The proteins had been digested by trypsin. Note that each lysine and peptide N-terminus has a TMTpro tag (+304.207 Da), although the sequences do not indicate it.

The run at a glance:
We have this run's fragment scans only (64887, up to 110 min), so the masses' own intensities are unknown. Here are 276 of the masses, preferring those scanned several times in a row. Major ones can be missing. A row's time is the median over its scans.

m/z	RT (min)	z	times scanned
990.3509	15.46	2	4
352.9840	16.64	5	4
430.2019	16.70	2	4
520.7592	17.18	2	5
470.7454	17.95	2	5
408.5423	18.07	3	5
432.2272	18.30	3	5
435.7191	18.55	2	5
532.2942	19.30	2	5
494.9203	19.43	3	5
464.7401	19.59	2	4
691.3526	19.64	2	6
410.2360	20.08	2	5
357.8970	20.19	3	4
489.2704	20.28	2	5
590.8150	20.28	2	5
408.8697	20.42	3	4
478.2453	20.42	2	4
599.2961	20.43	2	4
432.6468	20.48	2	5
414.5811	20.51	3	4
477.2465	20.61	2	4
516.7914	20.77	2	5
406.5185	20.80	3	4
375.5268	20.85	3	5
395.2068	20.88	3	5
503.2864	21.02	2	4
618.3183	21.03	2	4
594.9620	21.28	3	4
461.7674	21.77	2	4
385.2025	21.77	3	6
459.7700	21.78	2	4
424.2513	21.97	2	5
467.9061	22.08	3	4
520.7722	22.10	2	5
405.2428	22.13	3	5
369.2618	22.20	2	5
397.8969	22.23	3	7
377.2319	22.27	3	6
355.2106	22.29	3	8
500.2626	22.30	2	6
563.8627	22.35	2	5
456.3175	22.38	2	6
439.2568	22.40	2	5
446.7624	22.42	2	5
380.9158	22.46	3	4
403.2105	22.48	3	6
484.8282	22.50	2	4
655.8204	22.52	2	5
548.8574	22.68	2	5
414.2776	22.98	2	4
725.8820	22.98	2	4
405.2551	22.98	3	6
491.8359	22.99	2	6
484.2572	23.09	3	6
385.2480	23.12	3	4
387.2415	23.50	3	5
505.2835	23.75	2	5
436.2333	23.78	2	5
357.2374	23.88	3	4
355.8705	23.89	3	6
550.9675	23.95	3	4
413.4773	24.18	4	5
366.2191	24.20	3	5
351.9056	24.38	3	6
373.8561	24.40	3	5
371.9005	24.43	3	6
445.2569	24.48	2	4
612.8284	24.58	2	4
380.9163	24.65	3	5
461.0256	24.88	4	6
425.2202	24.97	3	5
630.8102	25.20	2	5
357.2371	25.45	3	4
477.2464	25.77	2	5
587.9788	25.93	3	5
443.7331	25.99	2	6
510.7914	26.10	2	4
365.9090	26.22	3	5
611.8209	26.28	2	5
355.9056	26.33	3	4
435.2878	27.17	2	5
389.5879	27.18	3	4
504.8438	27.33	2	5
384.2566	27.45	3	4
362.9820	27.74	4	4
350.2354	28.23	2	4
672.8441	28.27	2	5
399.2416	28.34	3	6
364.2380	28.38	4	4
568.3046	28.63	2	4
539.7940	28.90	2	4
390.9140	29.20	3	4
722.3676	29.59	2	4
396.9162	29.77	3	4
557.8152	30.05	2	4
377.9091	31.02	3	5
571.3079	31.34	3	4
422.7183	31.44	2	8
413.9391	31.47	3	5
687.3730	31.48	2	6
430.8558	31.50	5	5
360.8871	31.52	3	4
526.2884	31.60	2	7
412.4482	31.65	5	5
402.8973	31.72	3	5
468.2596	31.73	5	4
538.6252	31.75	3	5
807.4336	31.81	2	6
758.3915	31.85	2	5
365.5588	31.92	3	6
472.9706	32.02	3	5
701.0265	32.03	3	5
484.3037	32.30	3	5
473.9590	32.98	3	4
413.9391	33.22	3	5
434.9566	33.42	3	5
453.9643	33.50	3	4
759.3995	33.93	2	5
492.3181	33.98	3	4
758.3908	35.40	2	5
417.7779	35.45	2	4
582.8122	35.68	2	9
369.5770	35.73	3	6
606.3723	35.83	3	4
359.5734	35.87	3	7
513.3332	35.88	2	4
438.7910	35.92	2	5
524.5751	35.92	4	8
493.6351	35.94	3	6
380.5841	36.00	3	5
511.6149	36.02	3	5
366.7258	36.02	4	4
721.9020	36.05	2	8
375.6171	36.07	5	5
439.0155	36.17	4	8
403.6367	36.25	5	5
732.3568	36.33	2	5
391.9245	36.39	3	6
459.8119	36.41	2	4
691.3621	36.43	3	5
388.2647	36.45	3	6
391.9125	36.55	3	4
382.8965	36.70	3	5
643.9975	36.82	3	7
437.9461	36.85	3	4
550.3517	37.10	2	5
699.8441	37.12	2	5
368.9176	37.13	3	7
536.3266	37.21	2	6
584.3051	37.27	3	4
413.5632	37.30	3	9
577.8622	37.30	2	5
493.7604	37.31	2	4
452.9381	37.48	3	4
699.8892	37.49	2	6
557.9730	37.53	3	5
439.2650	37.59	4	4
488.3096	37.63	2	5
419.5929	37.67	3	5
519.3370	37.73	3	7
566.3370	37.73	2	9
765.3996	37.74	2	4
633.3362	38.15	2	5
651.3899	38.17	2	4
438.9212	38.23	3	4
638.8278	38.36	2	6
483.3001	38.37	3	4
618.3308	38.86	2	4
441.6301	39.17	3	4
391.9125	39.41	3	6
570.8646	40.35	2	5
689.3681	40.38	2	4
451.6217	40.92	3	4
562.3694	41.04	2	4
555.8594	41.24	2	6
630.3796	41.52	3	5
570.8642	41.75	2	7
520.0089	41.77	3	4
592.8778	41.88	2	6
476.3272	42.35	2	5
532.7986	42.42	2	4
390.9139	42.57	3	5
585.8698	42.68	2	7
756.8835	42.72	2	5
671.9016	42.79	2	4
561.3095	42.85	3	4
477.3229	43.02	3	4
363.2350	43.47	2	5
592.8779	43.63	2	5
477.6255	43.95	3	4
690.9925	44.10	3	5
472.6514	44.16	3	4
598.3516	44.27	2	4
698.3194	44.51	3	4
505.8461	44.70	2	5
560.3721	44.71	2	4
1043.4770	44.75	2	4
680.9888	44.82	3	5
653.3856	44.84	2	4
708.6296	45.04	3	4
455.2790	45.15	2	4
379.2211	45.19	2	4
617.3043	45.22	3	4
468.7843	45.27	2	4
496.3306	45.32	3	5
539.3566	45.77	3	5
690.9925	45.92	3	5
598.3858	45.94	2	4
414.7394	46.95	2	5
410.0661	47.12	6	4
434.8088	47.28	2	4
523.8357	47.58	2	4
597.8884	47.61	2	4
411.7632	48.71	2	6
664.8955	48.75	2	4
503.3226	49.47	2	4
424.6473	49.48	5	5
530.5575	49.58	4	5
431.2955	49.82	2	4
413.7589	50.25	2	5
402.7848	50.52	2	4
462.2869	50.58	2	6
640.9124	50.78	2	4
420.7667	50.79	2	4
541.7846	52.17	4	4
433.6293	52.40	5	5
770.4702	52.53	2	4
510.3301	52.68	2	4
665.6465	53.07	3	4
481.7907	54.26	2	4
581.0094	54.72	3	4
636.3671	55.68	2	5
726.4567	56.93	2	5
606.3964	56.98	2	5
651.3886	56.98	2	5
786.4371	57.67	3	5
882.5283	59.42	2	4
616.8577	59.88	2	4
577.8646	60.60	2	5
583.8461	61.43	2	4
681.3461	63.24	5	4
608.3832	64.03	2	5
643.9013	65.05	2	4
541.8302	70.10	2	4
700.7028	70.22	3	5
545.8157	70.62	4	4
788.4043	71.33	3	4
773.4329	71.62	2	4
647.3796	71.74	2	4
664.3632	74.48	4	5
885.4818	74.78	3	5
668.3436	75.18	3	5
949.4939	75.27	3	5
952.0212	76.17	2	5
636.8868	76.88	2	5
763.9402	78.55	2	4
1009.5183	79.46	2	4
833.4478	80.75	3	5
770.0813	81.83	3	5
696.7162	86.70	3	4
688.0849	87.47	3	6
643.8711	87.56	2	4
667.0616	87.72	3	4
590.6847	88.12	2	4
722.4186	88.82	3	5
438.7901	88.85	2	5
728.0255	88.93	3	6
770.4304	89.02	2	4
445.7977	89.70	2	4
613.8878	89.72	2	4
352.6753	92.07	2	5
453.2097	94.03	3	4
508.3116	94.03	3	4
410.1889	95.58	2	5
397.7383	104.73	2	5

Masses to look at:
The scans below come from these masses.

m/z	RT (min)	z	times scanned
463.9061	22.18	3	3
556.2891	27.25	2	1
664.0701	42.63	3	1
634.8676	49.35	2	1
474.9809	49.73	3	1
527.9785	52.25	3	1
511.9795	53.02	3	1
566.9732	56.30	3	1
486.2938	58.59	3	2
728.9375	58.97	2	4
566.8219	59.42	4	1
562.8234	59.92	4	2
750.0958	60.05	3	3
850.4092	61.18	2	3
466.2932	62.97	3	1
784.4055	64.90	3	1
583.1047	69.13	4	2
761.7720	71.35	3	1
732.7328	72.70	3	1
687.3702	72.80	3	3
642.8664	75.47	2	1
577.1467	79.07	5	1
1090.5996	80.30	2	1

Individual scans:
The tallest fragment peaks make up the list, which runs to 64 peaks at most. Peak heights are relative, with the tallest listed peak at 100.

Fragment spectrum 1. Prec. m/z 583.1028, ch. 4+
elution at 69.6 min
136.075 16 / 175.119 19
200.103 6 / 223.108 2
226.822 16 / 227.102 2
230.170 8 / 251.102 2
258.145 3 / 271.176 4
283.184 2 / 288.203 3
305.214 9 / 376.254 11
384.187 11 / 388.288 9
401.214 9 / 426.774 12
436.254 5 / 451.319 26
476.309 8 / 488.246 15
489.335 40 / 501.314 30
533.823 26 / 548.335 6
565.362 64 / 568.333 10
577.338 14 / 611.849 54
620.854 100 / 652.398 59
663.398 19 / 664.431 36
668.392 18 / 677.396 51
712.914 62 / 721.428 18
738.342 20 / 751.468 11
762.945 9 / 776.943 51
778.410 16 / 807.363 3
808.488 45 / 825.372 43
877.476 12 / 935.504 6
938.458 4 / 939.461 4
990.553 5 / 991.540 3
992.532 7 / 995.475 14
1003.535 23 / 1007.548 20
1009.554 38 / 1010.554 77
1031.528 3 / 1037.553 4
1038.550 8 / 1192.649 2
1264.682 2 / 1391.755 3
Fragment assignments: 451.319 (y1 +K), 565.362 (y2 +N), 283.184 (y2²⁺), 664.431 (y3 +V), 426.774 (b2²⁺ +KD), 476.309 (b3²⁺ +V), 533.823 (b4²⁺ +D), 577.338 (b5²⁺ +S), 620.854 (b6²⁺ +S), 677.396 (b7²⁺ +I), 712.914 (b8²⁺ +A), 776.943 (b9²⁺ +Q), 548.335 (y2-NH3), 568.333 (b5-H2O²⁺), 611.849 (b6-H2O²⁺), 668.392 (b7-H2O²⁺), 200.103 (internal AQ), 305.214 (intact tag)
Match: KDVDSSIAQIVNK (0.99)

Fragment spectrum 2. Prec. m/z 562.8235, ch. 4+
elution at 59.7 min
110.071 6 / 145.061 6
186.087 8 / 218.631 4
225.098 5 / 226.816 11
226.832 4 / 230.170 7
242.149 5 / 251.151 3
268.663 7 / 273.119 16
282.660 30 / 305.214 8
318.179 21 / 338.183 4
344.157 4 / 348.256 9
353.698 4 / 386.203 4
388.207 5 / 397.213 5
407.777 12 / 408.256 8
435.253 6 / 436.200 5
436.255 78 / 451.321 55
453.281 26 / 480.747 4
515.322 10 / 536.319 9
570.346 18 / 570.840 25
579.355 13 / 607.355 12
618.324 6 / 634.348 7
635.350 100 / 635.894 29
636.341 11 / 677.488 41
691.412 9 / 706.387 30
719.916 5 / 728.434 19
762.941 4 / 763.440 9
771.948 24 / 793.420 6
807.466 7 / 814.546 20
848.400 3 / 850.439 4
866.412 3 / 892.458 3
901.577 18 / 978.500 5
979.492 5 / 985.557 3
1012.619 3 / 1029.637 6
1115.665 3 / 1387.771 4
Fragment assignments: 451.321 (y1 +K), 677.488 (y3 +LL), 814.546 (y4 +H), 407.777 (y4²⁺), 901.577 (y5 +S), 1029.637 (y6 +Q), 515.322 (y6²⁺), 579.355 (y7²⁺ +Q), 635.894 (y8²⁺ +L), 728.434 (y10²⁺ +GQ), 771.948 (y11²⁺ +S), 807.466 (y12²⁺ +A), 436.255 (b1 +M), 635.350 (b3 +QA), 706.387 (b4 +A), 793.420 (b5 +S), 850.439 (b6 +G), 978.500 (b7 +Q), 1012.619 (y6-NH3), 570.346 (y7-H2O²⁺), 570.840 (y7-NH3²⁺), 691.412 (y9-NH3²⁺), 719.916 (y10-NH3²⁺), 762.941 (y11-H2O²⁺), 763.440 (y11-NH3²⁺), 618.324 (b3-NH3), 408.256 (a1), 536.319 (a2), 607.355 (a3), 145.061 (internal SG), 186.087 (internal GQ), 225.098 (internal SH), 242.149 (internal QL), 251.151 (internal HL), 273.119 (internal SGQ), 338.183 (internal SHL), 344.157 (internal QQS), 386.203 (internal SGQL), 110.071 (immonium H), 305.214 (intact tag)
Match: MQAASGQLQQSHLLK (0.99)

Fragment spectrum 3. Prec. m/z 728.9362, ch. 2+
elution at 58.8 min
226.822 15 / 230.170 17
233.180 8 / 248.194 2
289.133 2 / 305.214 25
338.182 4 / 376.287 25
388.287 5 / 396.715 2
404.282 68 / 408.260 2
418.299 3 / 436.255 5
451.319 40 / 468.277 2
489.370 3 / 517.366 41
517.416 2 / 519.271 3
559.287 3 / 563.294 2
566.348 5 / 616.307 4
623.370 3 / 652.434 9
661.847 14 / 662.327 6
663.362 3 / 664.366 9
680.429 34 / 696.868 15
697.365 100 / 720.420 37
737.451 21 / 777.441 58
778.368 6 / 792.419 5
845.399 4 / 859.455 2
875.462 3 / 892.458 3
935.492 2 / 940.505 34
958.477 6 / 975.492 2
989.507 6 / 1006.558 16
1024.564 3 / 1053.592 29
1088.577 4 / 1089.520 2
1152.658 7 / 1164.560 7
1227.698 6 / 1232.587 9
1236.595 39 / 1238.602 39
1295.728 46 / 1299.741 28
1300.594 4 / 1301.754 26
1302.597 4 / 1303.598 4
Fragment assignments: 451.319 (y1 +K), 566.348 (y2 +D), 623.370 (y3 +G), 720.420 (y4 +P), 777.441 (y5 +G), 940.505 (y6 +Y), 1053.592 (y7 +L), 404.282 (b1 +V), 517.366 (b2 +L), 680.429 (b3 +Y), 737.451 (b4 +G), 1006.558 (b7 +PGD), 376.287 (a1), 489.370 (a2), 652.434 (a3), 305.214 (intact tag)
Match: VLYGPGDK (0.99)

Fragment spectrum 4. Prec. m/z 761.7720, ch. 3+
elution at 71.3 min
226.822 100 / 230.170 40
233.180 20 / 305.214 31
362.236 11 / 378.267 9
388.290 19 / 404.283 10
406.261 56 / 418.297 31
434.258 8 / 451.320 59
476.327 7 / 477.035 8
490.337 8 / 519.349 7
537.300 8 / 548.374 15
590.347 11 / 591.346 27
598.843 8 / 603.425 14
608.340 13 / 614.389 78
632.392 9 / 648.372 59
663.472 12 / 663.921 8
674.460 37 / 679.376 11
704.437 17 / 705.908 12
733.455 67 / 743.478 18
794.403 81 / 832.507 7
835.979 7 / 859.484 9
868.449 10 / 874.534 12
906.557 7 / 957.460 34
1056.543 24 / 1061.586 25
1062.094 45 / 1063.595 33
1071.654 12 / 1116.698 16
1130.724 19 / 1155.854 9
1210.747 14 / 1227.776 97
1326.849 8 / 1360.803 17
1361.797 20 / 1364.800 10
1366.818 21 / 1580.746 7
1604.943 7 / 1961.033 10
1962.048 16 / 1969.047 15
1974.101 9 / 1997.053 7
Fragment assignments: 1130.724 (y7), 1227.776 (y8 +P), 614.389 (y8²⁺), 1326.849 (y9 +V), 663.921 (y9²⁺), 1604.943 (y11 +DY), 406.261 (b1 +T), 537.300 (b2 +M), 608.340 (b3 +A), 679.376 (b4 +A), 794.403 (b5 +D), 957.460 (b6 +Y), 1056.543 (b7 +V), 1210.747 (y8-NH3), 378.267 (a1), 305.214 (intact tag)
Match: TMAADYVPPKIELAR (0.99)
Probable co-eluting peptide: TPIQDLVK, 2+, precursor 761.48. Ions: 451.320 (y1), 663.472 (y3), 859.484 (b5), 906.557 (y5), 1116.698 (y7)

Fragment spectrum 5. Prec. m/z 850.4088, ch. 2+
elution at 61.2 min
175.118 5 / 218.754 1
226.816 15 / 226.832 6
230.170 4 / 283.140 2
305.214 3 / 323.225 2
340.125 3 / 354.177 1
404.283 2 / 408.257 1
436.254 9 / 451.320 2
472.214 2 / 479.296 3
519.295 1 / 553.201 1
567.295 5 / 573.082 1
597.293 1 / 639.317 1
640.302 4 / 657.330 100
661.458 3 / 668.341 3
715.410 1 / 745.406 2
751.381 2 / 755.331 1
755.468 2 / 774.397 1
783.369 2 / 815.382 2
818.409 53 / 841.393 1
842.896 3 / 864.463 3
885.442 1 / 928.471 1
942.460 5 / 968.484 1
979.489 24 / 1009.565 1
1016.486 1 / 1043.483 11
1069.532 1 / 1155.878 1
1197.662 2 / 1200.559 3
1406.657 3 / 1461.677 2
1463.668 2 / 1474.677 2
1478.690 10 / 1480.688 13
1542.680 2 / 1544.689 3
Fragment assignments: 175.118 (y1 +R), 657.330 (y6), 885.442 (y8 +LD), 436.254 (b1 +M), 567.295 (b2 +M), 668.341 (b3 +T), 815.382 (b4 +M(ox)), 1043.483 (b6 +LD), 472.214 (y4-NH3), 639.317 (y6-H2O), 640.302 (y6-NH3), 755.331 (y7-NH3), 968.484 (y9-CH4SO), 1200.559 (y11-CH4SO), 751.381 (b4-CH4SO), 864.463 (b5-CH4SO), 979.489 (b6-CH4SO), 408.257 (a1), 818.409 (parent-CH4SO²⁺), 283.140 (internal PAN), 354.177 (internal PANA), 305.214 (intact tag)
Match: MMTM(ox)LDPANAER (0.98)

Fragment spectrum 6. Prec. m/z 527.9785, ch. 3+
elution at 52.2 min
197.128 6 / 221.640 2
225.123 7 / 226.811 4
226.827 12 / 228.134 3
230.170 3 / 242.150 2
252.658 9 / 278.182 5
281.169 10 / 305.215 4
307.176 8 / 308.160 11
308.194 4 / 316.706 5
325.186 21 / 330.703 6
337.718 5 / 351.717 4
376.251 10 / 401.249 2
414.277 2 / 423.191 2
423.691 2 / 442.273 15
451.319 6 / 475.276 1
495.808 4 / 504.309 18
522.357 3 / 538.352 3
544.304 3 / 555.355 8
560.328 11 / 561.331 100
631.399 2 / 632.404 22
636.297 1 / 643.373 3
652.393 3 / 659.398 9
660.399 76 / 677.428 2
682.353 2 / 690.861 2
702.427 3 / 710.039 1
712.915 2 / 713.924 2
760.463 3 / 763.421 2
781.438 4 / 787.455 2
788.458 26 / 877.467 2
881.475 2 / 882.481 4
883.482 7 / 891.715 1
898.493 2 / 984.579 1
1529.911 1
Fragment assignments: 451.319 (y1 +K), 538.352 (y2 +S), 652.393 (y3 +N), 781.438 (y4 +E), 442.273 (b1 +H), 221.640 (b1²⁺), 555.355 (b2 +L), 278.182 (b2²⁺), 702.427 (b3 +F), 351.717 (b3²⁺), 401.249 (b4²⁺ +V), 763.421 (y4-H2O), 414.277 (a1), 305.215 (intact tag)
Match: HLFVENSK (0.90)

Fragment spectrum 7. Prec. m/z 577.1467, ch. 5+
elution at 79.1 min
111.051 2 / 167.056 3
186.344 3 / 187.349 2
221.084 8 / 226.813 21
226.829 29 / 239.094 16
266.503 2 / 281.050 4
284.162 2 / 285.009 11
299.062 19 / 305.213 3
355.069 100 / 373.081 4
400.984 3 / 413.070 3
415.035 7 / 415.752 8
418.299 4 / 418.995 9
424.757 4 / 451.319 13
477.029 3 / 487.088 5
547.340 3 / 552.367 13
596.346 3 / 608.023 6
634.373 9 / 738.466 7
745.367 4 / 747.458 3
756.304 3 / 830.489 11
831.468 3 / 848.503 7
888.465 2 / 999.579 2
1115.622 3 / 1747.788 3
Fragment assignments: 451.319 (y1 +K), 552.367 (y2 +T), 738.466 (y4 +SV), 608.023 (y12³⁺), 418.299 (b1 +L), 547.340 (b2 +E), 634.373 (b3 +S), 747.458 (b4 +I), 848.503 (b5 +T), 830.489 (b5-H2O), 284.162 (internal PVS), 305.213 (intact tag)
Match: LESITVLPADDKGPVSVTK (0.99)

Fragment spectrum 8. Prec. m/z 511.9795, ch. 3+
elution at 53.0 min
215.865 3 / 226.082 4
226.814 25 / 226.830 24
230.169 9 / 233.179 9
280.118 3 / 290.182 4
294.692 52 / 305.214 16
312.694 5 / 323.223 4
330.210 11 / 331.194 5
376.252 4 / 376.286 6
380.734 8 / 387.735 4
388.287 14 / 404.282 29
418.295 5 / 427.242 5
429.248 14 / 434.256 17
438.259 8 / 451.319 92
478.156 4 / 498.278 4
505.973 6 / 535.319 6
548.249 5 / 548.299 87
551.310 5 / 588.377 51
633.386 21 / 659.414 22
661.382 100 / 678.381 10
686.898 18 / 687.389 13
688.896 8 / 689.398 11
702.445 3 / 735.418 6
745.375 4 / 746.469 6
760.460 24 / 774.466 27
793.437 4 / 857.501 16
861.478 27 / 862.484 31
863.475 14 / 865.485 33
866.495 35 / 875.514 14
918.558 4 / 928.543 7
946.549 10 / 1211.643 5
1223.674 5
Fragment assignments: 451.319 (y1 +K), 588.377 (y2 +H), 294.692 (y2²⁺), 659.414 (y3 +A), 330.210 (y3²⁺), 760.460 (y4 +T), 380.734 (y4²⁺), 434.256 (b1 +E), 548.299 (b2 +N), 661.382 (b3 +L), 774.466 (b4 +L), 875.514 (b5 +T), 946.549 (b6 +A), 857.501 (b5-H2O), 928.543 (b6-H2O), 633.386 (a3), 746.469 (a4), 918.558 (a6), 505.973 (parent-H2O³⁺), 305.214 (intact tag)
Match: ENLLTAHK (0.99)

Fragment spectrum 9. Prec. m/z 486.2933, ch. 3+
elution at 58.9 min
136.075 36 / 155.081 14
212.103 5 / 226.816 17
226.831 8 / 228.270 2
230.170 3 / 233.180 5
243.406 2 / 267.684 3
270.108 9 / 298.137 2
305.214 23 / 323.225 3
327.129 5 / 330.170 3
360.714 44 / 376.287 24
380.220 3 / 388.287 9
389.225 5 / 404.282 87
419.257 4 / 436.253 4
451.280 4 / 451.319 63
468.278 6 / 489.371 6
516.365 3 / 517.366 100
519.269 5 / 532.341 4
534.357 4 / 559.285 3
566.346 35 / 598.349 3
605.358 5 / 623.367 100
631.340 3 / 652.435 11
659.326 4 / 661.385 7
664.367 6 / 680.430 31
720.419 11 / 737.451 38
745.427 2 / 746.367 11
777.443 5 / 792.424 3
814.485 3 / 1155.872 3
Same neutral mass as scan 3, in a different charge state and at about the same time. Recurring here: scan 3's b2, b3, b4, y1, y2, y3, y4 and y5.
Fragment assignments: 451.319 (y1 +K), 566.346 (y2 +D), 623.367 (y3 +G), 720.419 (y4 +P), 360.714 (y4²⁺), 777.443 (y5 +G), 389.225 (y5²⁺), 404.282 (b1 +V), 517.366 (b2 +L), 680.430 (b3 +Y), 737.451 (b4 +G), 605.358 (y3-H2O), 380.220 (y5-H2O²⁺), 376.287 (a1), 489.371 (a2), 652.435 (a3), 155.081 (internal GP), 212.103 (internal GPG), 270.108 (internal PGD), 327.129 (internal GPGD), 136.075 (immonium Y), 305.214 (intact tag)
Match: VLYGPGDK (0.99)

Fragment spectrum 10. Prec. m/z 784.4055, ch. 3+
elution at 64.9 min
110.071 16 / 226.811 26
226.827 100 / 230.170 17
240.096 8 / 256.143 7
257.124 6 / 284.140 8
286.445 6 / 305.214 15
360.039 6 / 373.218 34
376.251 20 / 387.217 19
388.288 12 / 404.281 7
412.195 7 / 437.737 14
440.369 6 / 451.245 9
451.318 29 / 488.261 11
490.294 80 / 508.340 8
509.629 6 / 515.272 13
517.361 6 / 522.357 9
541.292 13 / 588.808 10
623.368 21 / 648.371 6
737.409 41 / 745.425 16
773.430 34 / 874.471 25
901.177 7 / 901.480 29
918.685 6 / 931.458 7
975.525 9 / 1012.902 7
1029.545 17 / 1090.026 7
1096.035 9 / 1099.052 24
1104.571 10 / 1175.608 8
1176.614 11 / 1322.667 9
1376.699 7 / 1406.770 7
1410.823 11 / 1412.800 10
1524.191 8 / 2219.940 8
Fragment assignments: 623.368 (y3 +KGD), 737.409 (y4 +N), 874.471 (y5 +H), 437.737 (y5²⁺), 975.525 (y6 +T), 488.261 (y6²⁺), 1104.571 (y7 +E), 1175.608 (y8 +A), 1322.667 (y9 +F), 931.458 (y13²⁺), 376.251 (b1 +A), 490.294 (b2 +N), 773.430 (b4 +PW), 901.480 (b5 +Q), 1029.545 (b6 +Q), 1176.614 (b7 +F), 1376.699 (b9 +AE), 256.143 (internal PW-CO), 257.124 (internal QQ), 284.140 (internal PW), 412.195 (internal PWQ), 110.071 (immonium H), 305.214 (intact tag)
Match: ANPWQQFAETHNKGD (0.99)

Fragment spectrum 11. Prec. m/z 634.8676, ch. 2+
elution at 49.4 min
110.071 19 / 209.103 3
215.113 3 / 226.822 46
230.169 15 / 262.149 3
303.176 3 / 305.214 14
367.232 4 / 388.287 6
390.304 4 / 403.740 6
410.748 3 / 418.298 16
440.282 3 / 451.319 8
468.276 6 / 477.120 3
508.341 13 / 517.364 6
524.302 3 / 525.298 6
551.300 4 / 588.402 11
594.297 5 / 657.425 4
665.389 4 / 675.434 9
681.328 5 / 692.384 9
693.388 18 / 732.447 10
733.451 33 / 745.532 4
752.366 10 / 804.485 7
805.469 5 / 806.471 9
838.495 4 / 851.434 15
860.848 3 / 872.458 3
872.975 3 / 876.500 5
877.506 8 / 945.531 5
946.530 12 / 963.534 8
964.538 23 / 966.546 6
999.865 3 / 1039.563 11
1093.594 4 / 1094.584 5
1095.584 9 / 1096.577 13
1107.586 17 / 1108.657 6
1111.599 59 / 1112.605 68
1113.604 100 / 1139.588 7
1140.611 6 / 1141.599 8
Fragment assignments: 303.176 (y3 +AGR), 594.297 (y5 +YQ), 681.328 (y6 +S), 752.366 (y7 +A), 851.434 (y8 +V), 418.298 (b1 +L), 517.364 (b2 +V), 588.402 (b3 +A), 675.434 (b4 +S), 838.495 (b5 +Y), 966.546 (b6 +Q), 215.113 (y2-NH3), 657.425 (b4-H2O), 390.304 (a1), 305.214 (intact tag)
Match: LVASYQAGR (0.90)
Probable co-eluting peptide: YGPALASHAPQGK, 3+, precursor 635.70. Ions: 451.319 (y1), 508.341 (y2), 525.298 (b2), 693.388 (b4), 733.451 (y4), 804.485 (y5), 806.471 (b5), 877.506 (b6), 964.538 (b7)

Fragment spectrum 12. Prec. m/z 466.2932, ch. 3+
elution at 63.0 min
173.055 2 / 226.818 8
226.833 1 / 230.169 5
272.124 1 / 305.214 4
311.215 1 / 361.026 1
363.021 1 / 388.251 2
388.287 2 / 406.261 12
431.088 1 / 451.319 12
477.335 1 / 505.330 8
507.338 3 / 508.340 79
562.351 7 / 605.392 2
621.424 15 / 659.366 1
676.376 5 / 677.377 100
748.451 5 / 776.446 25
Fragment assignments: 451.319 (y1 +K), 508.340 (y2 +G), 621.424 (y3 +L), 311.215 (y3²⁺), 406.261 (b1 +T), 505.330 (b2 +V), 562.351 (b3 +G), 677.377 (b4 +D), 776.446 (b5 +V), 659.366 (b4-H2O), 477.335 (a2), 748.451 (a5), 173.055 (internal GD), 272.124 (internal VGD), 305.214 (intact tag)
Match: TVGDVLGK (0.99)

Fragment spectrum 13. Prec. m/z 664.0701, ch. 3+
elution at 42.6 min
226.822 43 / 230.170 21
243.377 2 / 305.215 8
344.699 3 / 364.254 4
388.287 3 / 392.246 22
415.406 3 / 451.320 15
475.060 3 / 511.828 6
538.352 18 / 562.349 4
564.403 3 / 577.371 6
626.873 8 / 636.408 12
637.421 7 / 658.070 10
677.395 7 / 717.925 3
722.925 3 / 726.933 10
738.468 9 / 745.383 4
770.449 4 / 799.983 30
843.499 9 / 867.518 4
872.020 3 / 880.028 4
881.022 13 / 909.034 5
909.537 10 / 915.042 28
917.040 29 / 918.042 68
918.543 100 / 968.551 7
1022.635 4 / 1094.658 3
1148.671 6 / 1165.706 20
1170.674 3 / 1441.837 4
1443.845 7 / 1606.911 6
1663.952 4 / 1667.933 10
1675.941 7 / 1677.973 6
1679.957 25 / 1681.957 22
Fragment assignments: 451.320 (y1 +K), 538.352 (y2 +S), 637.421 (y3 +V), 738.468 (y4 +T), 867.518 (y5 +E), 968.551 (y6 +T), 799.983 (y9²⁺ +PTK), 392.246 (b1 +S), 511.828 (b4²⁺ +PTK), 562.349 (b5²⁺ +T), 626.873 (b6²⁺ +E), 677.395 (b7²⁺ +T), 726.933 (b8²⁺ +V), 770.449 (b9²⁺ +S), 717.925 (b8-H2O²⁺), 364.254 (a1), 658.070 (parent-H2O³⁺), 305.215 (intact tag)
Match: SPTKTETVSK (0.99)

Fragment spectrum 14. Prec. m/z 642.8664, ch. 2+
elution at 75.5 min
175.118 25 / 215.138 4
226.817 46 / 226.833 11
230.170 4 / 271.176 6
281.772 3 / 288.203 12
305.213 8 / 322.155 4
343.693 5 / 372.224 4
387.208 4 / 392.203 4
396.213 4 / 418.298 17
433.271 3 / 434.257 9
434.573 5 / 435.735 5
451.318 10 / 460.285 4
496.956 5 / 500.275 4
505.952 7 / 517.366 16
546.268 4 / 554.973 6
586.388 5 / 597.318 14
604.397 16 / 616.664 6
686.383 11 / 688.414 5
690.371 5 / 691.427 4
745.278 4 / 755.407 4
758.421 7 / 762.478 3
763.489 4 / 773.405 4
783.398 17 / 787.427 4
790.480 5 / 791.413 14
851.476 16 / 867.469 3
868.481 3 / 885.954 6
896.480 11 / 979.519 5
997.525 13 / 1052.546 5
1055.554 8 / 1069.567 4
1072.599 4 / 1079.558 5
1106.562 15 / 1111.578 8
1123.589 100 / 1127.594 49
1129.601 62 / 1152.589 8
Fragment assignments: 175.118 (y1 +R), 288.203 (y2 +I), 688.414 (y5 +WLT), 851.476 (y6 +Y), 434.257 (b1 +E), 597.318 (b2 +Y), 783.398 (b3 +W), 896.480 (b4 +L), 997.525 (b5 +T), 271.176 (y2-NH3), 372.224 (y3-NH3), 979.519 (b5-H2O), 755.407 (a3), 305.213 (intact tag)
Match: EYWLTIR (0.99)

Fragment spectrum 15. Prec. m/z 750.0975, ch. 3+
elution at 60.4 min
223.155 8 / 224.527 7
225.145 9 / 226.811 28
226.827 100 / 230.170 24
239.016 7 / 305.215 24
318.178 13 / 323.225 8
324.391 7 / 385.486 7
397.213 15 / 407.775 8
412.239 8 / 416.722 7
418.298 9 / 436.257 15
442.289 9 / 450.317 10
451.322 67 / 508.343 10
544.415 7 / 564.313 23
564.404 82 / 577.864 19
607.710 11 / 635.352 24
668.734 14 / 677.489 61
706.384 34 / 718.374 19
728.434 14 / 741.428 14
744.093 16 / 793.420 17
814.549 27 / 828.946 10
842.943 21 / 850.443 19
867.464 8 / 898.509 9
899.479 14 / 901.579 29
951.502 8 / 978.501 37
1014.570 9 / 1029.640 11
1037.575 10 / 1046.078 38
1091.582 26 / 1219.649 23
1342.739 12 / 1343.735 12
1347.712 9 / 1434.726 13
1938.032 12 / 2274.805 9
The same neutral mass as scan 2, at another charge. Recurring here: scan 2's b7, y1, y3, y4, y4²⁺, y5, y6 and y10²⁺.
Fragment assignments: 451.322 (y1 +K), 564.404 (y2 +L), 677.489 (y3 +L), 814.549 (y4 +H), 407.775 (y4²⁺), 901.579 (y5 +S), 1029.640 (y6 +Q), 728.434 (y10²⁺), 436.257 (b1 +M), 564.313 (b2 +Q), 635.352 (b3 +A), 706.384 (b4 +A), 793.420 (b5 +S), 850.443 (b6 +G), 978.501 (b7 +Q), 1091.582 (b8 +L), 1219.649 (b9 +Q), 1347.712 (b10 +Q), 1434.726 (b11 +S), 842.943 (b13²⁺ +HL), 899.479 (b14²⁺ +L), 442.289 (y5-H2O²⁺), 898.509 (y14-NH3²⁺), 744.093 (parent-H2O³⁺), 305.215 (intact tag)
Match: MQAASGQLQQSHLLK (0.99)

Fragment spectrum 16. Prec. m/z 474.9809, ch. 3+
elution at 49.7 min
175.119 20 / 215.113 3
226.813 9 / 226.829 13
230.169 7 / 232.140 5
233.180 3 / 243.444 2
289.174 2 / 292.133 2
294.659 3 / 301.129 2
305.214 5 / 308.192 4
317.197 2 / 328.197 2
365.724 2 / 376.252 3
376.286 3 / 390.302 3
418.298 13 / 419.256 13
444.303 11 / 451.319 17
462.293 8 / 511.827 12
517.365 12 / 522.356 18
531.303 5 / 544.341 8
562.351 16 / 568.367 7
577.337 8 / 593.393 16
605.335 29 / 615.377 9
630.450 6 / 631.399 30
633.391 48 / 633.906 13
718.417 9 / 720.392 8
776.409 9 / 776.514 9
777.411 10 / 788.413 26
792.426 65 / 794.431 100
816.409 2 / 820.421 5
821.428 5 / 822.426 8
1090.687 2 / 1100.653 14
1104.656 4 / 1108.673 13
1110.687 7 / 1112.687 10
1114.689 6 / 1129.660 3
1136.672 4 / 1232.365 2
Fragment assignments: none
Match: no reliable match

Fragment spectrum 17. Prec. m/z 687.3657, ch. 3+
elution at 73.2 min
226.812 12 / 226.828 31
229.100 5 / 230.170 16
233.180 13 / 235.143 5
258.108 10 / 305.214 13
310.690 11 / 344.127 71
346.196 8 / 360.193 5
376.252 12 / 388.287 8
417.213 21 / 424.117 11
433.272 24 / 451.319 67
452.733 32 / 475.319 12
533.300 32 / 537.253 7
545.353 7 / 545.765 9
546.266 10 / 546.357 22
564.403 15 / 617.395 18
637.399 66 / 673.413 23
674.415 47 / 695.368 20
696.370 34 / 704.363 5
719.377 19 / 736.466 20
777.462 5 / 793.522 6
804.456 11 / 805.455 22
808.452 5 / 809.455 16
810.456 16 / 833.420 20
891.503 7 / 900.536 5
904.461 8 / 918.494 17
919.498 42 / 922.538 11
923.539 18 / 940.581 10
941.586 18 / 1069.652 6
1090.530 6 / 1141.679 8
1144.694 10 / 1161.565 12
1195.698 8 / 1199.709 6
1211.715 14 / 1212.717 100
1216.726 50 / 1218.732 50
Fragment assignments: 451.319 (y1 +K), 637.399 (y2 +W), 736.466 (y3 +V), 533.300 (b2 +NN), 719.377 (b3 +W), 833.420 (b4 +N), 904.461 (b5 +A), 1090.530 (b7 +EG), 1161.565 (b8 +A), 310.690 (y2-NH3²⁺), 258.108 (internal AEG), 305.214 (intact tag)
Match: NNWNAEGAYVWK (0.99)

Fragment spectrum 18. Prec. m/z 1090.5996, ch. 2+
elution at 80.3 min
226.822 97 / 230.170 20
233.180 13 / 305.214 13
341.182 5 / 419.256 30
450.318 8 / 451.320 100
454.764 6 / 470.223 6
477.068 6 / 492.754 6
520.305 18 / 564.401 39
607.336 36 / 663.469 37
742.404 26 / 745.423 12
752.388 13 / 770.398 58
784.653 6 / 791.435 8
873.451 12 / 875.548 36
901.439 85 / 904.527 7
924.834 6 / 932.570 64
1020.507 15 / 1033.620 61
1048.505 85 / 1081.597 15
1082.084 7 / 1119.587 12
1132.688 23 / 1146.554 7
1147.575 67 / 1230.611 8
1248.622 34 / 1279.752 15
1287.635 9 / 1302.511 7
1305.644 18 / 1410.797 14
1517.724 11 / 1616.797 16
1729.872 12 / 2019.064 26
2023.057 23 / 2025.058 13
Fragment assignments: 451.320 (y1 +K), 564.401 (y2 +I), 663.469 (y3 +V), 875.548 (y5 +PD), 932.570 (y6 +G), 1033.620 (y7 +T), 1132.688 (y8 +V), 1279.752 (y9 +F), 1410.797 (y10 +M), 419.256 (b1 +N), 520.305 (b2 +T), 607.336 (b3 +S), 770.398 (b4 +Y), 901.439 (b5 +M), 1048.505 (b6 +F), 1147.575 (b7 +V), 1248.622 (b8 +T), 1305.644 (b9 +G), 1517.724 (b11 +PD), 1616.797 (b12 +V), 1729.872 (b13 +I), 752.388 (b4-H2O), 1230.611 (b8-H2O), 1287.635 (b9-H2O), 742.404 (a4), 1020.507 (a6), 1119.587 (a7), 1081.597 (parent-H2O²⁺), 1082.084 (parent-NH3²⁺), 305.214 (intact tag)
Match: NTSYMFVTGPDVIK (0.99)

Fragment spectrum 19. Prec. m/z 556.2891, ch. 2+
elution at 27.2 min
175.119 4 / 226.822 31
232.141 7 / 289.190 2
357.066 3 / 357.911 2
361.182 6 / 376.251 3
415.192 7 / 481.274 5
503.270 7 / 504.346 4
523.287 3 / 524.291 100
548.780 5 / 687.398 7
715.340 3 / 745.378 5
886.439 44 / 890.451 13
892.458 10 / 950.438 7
Fragment assignments: 175.119 (y1 +R), 232.141 (y2 +G), 361.182 (y3 +E), 376.251 (b1 +A), 523.287 (b2 +M(ox)), 687.398 (b4-CH4SO), 524.291 (parent-CH4SO²⁺)
Match: AM(ox)VEEGR (0.90)

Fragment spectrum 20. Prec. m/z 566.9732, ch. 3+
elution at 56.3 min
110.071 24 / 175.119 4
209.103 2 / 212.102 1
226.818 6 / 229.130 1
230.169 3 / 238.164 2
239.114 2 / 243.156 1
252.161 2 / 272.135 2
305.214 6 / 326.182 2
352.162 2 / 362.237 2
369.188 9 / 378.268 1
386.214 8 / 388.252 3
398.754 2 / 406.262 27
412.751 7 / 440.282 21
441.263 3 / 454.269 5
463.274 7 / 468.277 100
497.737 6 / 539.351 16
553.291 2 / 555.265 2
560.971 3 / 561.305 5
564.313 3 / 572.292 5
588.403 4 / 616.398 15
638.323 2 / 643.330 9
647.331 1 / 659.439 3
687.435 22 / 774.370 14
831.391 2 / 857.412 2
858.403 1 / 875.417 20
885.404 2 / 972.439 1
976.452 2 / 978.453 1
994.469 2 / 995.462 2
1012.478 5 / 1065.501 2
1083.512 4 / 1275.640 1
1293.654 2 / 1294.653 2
Fragment assignments: 175.119 (y1 +R), 386.214 (y3 +PN), 572.292 (y4 +W), 643.330 (y5 +A), 774.370 (y6 +M), 875.417 (y7 +T), 1012.478 (y8 +H), 1083.512 (y9 +A), 1293.654 (y11 +PI), 647.331 (y11²⁺), 406.262 (b1 +T), 616.398 (b3 +PI), 687.435 (b4 +A), 412.751 (b5²⁺ +H), 463.274 (b6²⁺ +T), 564.313 (b8²⁺ +MA), 272.135 (y2-NH3), 369.188 (y3-NH3), 555.265 (y4-NH3), 857.412 (y7-H2O), 994.469 (y8-H2O), 497.737 (y8-H2O²⁺), 1065.501 (y9-H2O), 1275.640 (y11-H2O), 638.323 (y11-H2O²⁺), 454.269 (b6-H2O²⁺), 378.268 (a1), 588.403 (a3), 659.439 (a4), 560.971 (parent-H2O³⁺), 209.103 (internal AH), 212.102 (internal PN), 239.114 (internal HT), 110.071 (immonium H), 305.214 (intact tag), 1294.653 (y11+i)
Match: TPIAHTMAWPNR (0.99)

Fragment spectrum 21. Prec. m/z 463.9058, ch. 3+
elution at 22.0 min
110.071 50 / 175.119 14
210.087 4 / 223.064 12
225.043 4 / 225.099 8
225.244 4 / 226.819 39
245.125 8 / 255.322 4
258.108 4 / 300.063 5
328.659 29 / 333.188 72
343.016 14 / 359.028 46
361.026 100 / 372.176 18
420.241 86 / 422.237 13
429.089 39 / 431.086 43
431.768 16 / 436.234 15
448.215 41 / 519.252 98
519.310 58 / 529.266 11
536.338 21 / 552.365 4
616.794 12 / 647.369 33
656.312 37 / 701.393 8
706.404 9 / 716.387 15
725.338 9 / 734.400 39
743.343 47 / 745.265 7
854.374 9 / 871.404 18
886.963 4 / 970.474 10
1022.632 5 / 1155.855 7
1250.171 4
Fragment assignments: 175.119 (y1 +R), 333.188 (y3 +AS), 448.215 (y4 +D), 519.252 (y5 +A), 656.312 (y6 +H), 328.659 (y6²⁺), 743.343 (y7 +S), 372.176 (y7²⁺), 871.404 (y8 +Q), 970.474 (y9 +V), 420.241 (b1 +D), 519.310 (b2 +V), 647.369 (b3 +Q), 734.400 (b4 +S), 436.234 (b5²⁺ +H), 529.266 (b7²⁺ +AD), 245.125 (y2-NH3), 725.338 (y7-H2O), 854.374 (y8-NH3), 716.387 (b4-H2O), 706.404 (a4), 225.099 (internal SH), 258.108 (internal ADA), 110.071 (immonium H)
Match: DVQSHADASR (0.99)

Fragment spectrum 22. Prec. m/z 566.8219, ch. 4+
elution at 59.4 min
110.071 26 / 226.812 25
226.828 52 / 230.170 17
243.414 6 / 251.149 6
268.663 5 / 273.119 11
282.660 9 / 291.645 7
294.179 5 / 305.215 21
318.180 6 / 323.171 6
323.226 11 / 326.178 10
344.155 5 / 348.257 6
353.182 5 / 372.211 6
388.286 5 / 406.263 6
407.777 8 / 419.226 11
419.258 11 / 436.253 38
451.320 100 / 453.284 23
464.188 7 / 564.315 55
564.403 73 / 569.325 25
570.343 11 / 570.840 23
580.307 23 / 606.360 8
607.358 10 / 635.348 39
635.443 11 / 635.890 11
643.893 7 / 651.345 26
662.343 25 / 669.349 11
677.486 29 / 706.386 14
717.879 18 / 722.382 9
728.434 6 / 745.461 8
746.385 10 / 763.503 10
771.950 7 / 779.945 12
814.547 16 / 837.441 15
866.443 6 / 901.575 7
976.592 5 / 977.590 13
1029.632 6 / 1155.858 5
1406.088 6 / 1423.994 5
Compared with scan 15, the neutral mass is about 15.99 Da heavier. The peaks in common include that scan's y1, y2, y3, y4, y4²⁺, y5, y6 and y10²⁺. Shifted by that mass: scan 15's b2 to 580.307, b3 to 651.345, b4 to 722.382, b6 to 866.443.
Fragment assignments: 451.320 (y1 +K), 564.403 (y2 +L), 677.486 (y3 +L), 814.547 (y4 +H), 407.777 (y4²⁺), 901.575 (y5 +S), 1029.632 (y6 +Q), 635.890 (y8²⁺ +LQ), 728.434 (y10²⁺ +GQ), 771.950 (y11²⁺ +S), 580.307 (b2 +M(ox)Q), 651.345 (b3 +A), 722.382 (b4 +A), 866.443 (b6 +SG), 570.343 (y7-H2O²⁺), 570.840 (y7-NH3²⁺), 273.119 (internal SGQ), 344.155 (internal QQS), 110.071 (immonium H), 305.215 (intact tag)
Match: M(ox)QAASGQLQQSHLLK (0.99)

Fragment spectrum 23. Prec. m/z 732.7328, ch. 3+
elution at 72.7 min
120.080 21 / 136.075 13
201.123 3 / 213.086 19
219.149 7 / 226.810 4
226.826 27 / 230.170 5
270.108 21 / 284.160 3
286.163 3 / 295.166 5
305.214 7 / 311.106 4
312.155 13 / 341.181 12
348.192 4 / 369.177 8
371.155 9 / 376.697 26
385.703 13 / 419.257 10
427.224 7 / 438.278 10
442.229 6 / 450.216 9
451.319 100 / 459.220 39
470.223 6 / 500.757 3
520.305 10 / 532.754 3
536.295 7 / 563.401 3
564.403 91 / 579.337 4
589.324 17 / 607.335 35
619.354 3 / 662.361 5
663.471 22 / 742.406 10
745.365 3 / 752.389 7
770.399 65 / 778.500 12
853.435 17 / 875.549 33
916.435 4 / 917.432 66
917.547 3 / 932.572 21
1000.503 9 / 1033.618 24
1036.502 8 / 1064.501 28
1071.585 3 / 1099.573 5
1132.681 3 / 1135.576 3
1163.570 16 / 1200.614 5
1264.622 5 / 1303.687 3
Against scan 18, the neutral mass is about 15.99 Da heavier. Recurring here: that scan's b4, y1, y2, y3, y5, y6, y7 and y8. Shifted by that mass: that scan's b5 to 917.432, b6 to 1064.501, b7 to 1163.570, b8 to 1264.622.
Fragment assignments: 451.319 (y1 +K), 564.403 (y2 +I), 663.471 (y3 +V), 778.500 (y4 +D), 875.549 (y5 +P), 438.278 (y5²⁺), 932.572 (y6 +G), 1033.618 (y7 +T), 1132.681 (y8 +V), 419.257 (b1 +N), 520.305 (b2 +T), 607.335 (b3 +S), 770.399 (b4 +Y), 917.432 (b5 +M(ox)), 1064.501 (b6 +F), 1163.570 (b7 +V), 1264.622 (b8 +T), 589.324 (b3-H2O), 752.389 (b4-H2O), 853.435 (b5-CH4SO), 1000.503 (b6-CH4SO), 1099.573 (b7-CH4SO), 1200.614 (b8-CH4SO), 579.337 (a3), 742.406 (a4), 1036.502 (a6), 1135.576 (a7), 201.123 (internal VT), 213.086 (internal PD), 270.108 (internal GPD), 311.106 (internal YM(ox)), 312.155 (internal PDV), 348.192 (internal FVT), 369.177 (internal GPDV), 371.155 (internal TGPD), 120.080 (immonium F), 136.075 (immonium Y), 305.214 (intact tag)
Match: NTSYM(ox)FVTGPDVIK (0.99)

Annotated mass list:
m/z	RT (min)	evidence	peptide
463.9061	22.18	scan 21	DVQSHADASR
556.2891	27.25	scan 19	AM(ox)VEEGR
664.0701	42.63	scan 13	SPTKTETVSK
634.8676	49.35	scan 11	LVASYQAGR
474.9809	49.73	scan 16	unassigned
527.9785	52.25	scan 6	HLFVENSK
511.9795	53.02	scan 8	ENLLTAHK
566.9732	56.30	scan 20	TPIAHTMAWPNR
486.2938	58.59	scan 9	VLYGPGDK
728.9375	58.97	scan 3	VLYGPGDK
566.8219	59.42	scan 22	M(ox)QAASGQLQQSHLLK
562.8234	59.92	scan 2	MQAASGQLQQSHLLK
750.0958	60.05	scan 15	MQAASGQLQQSHLLK
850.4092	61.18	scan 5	MMTM(ox)LDPANAER
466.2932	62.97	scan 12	TVGDVLGK
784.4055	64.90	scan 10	ANPWQQFAETHNKGD
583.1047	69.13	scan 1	KDVDSSIAQIVNK
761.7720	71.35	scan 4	TMAADYVPPKIELAR
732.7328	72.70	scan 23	NTSYM(ox)FVTGPDVIK
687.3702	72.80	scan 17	NNWNAEGAYVWK
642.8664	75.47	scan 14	EYWLTIR
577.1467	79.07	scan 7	LESITVLPADDKGPVSVTK
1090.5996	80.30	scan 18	NTSYMFVTGPDVIK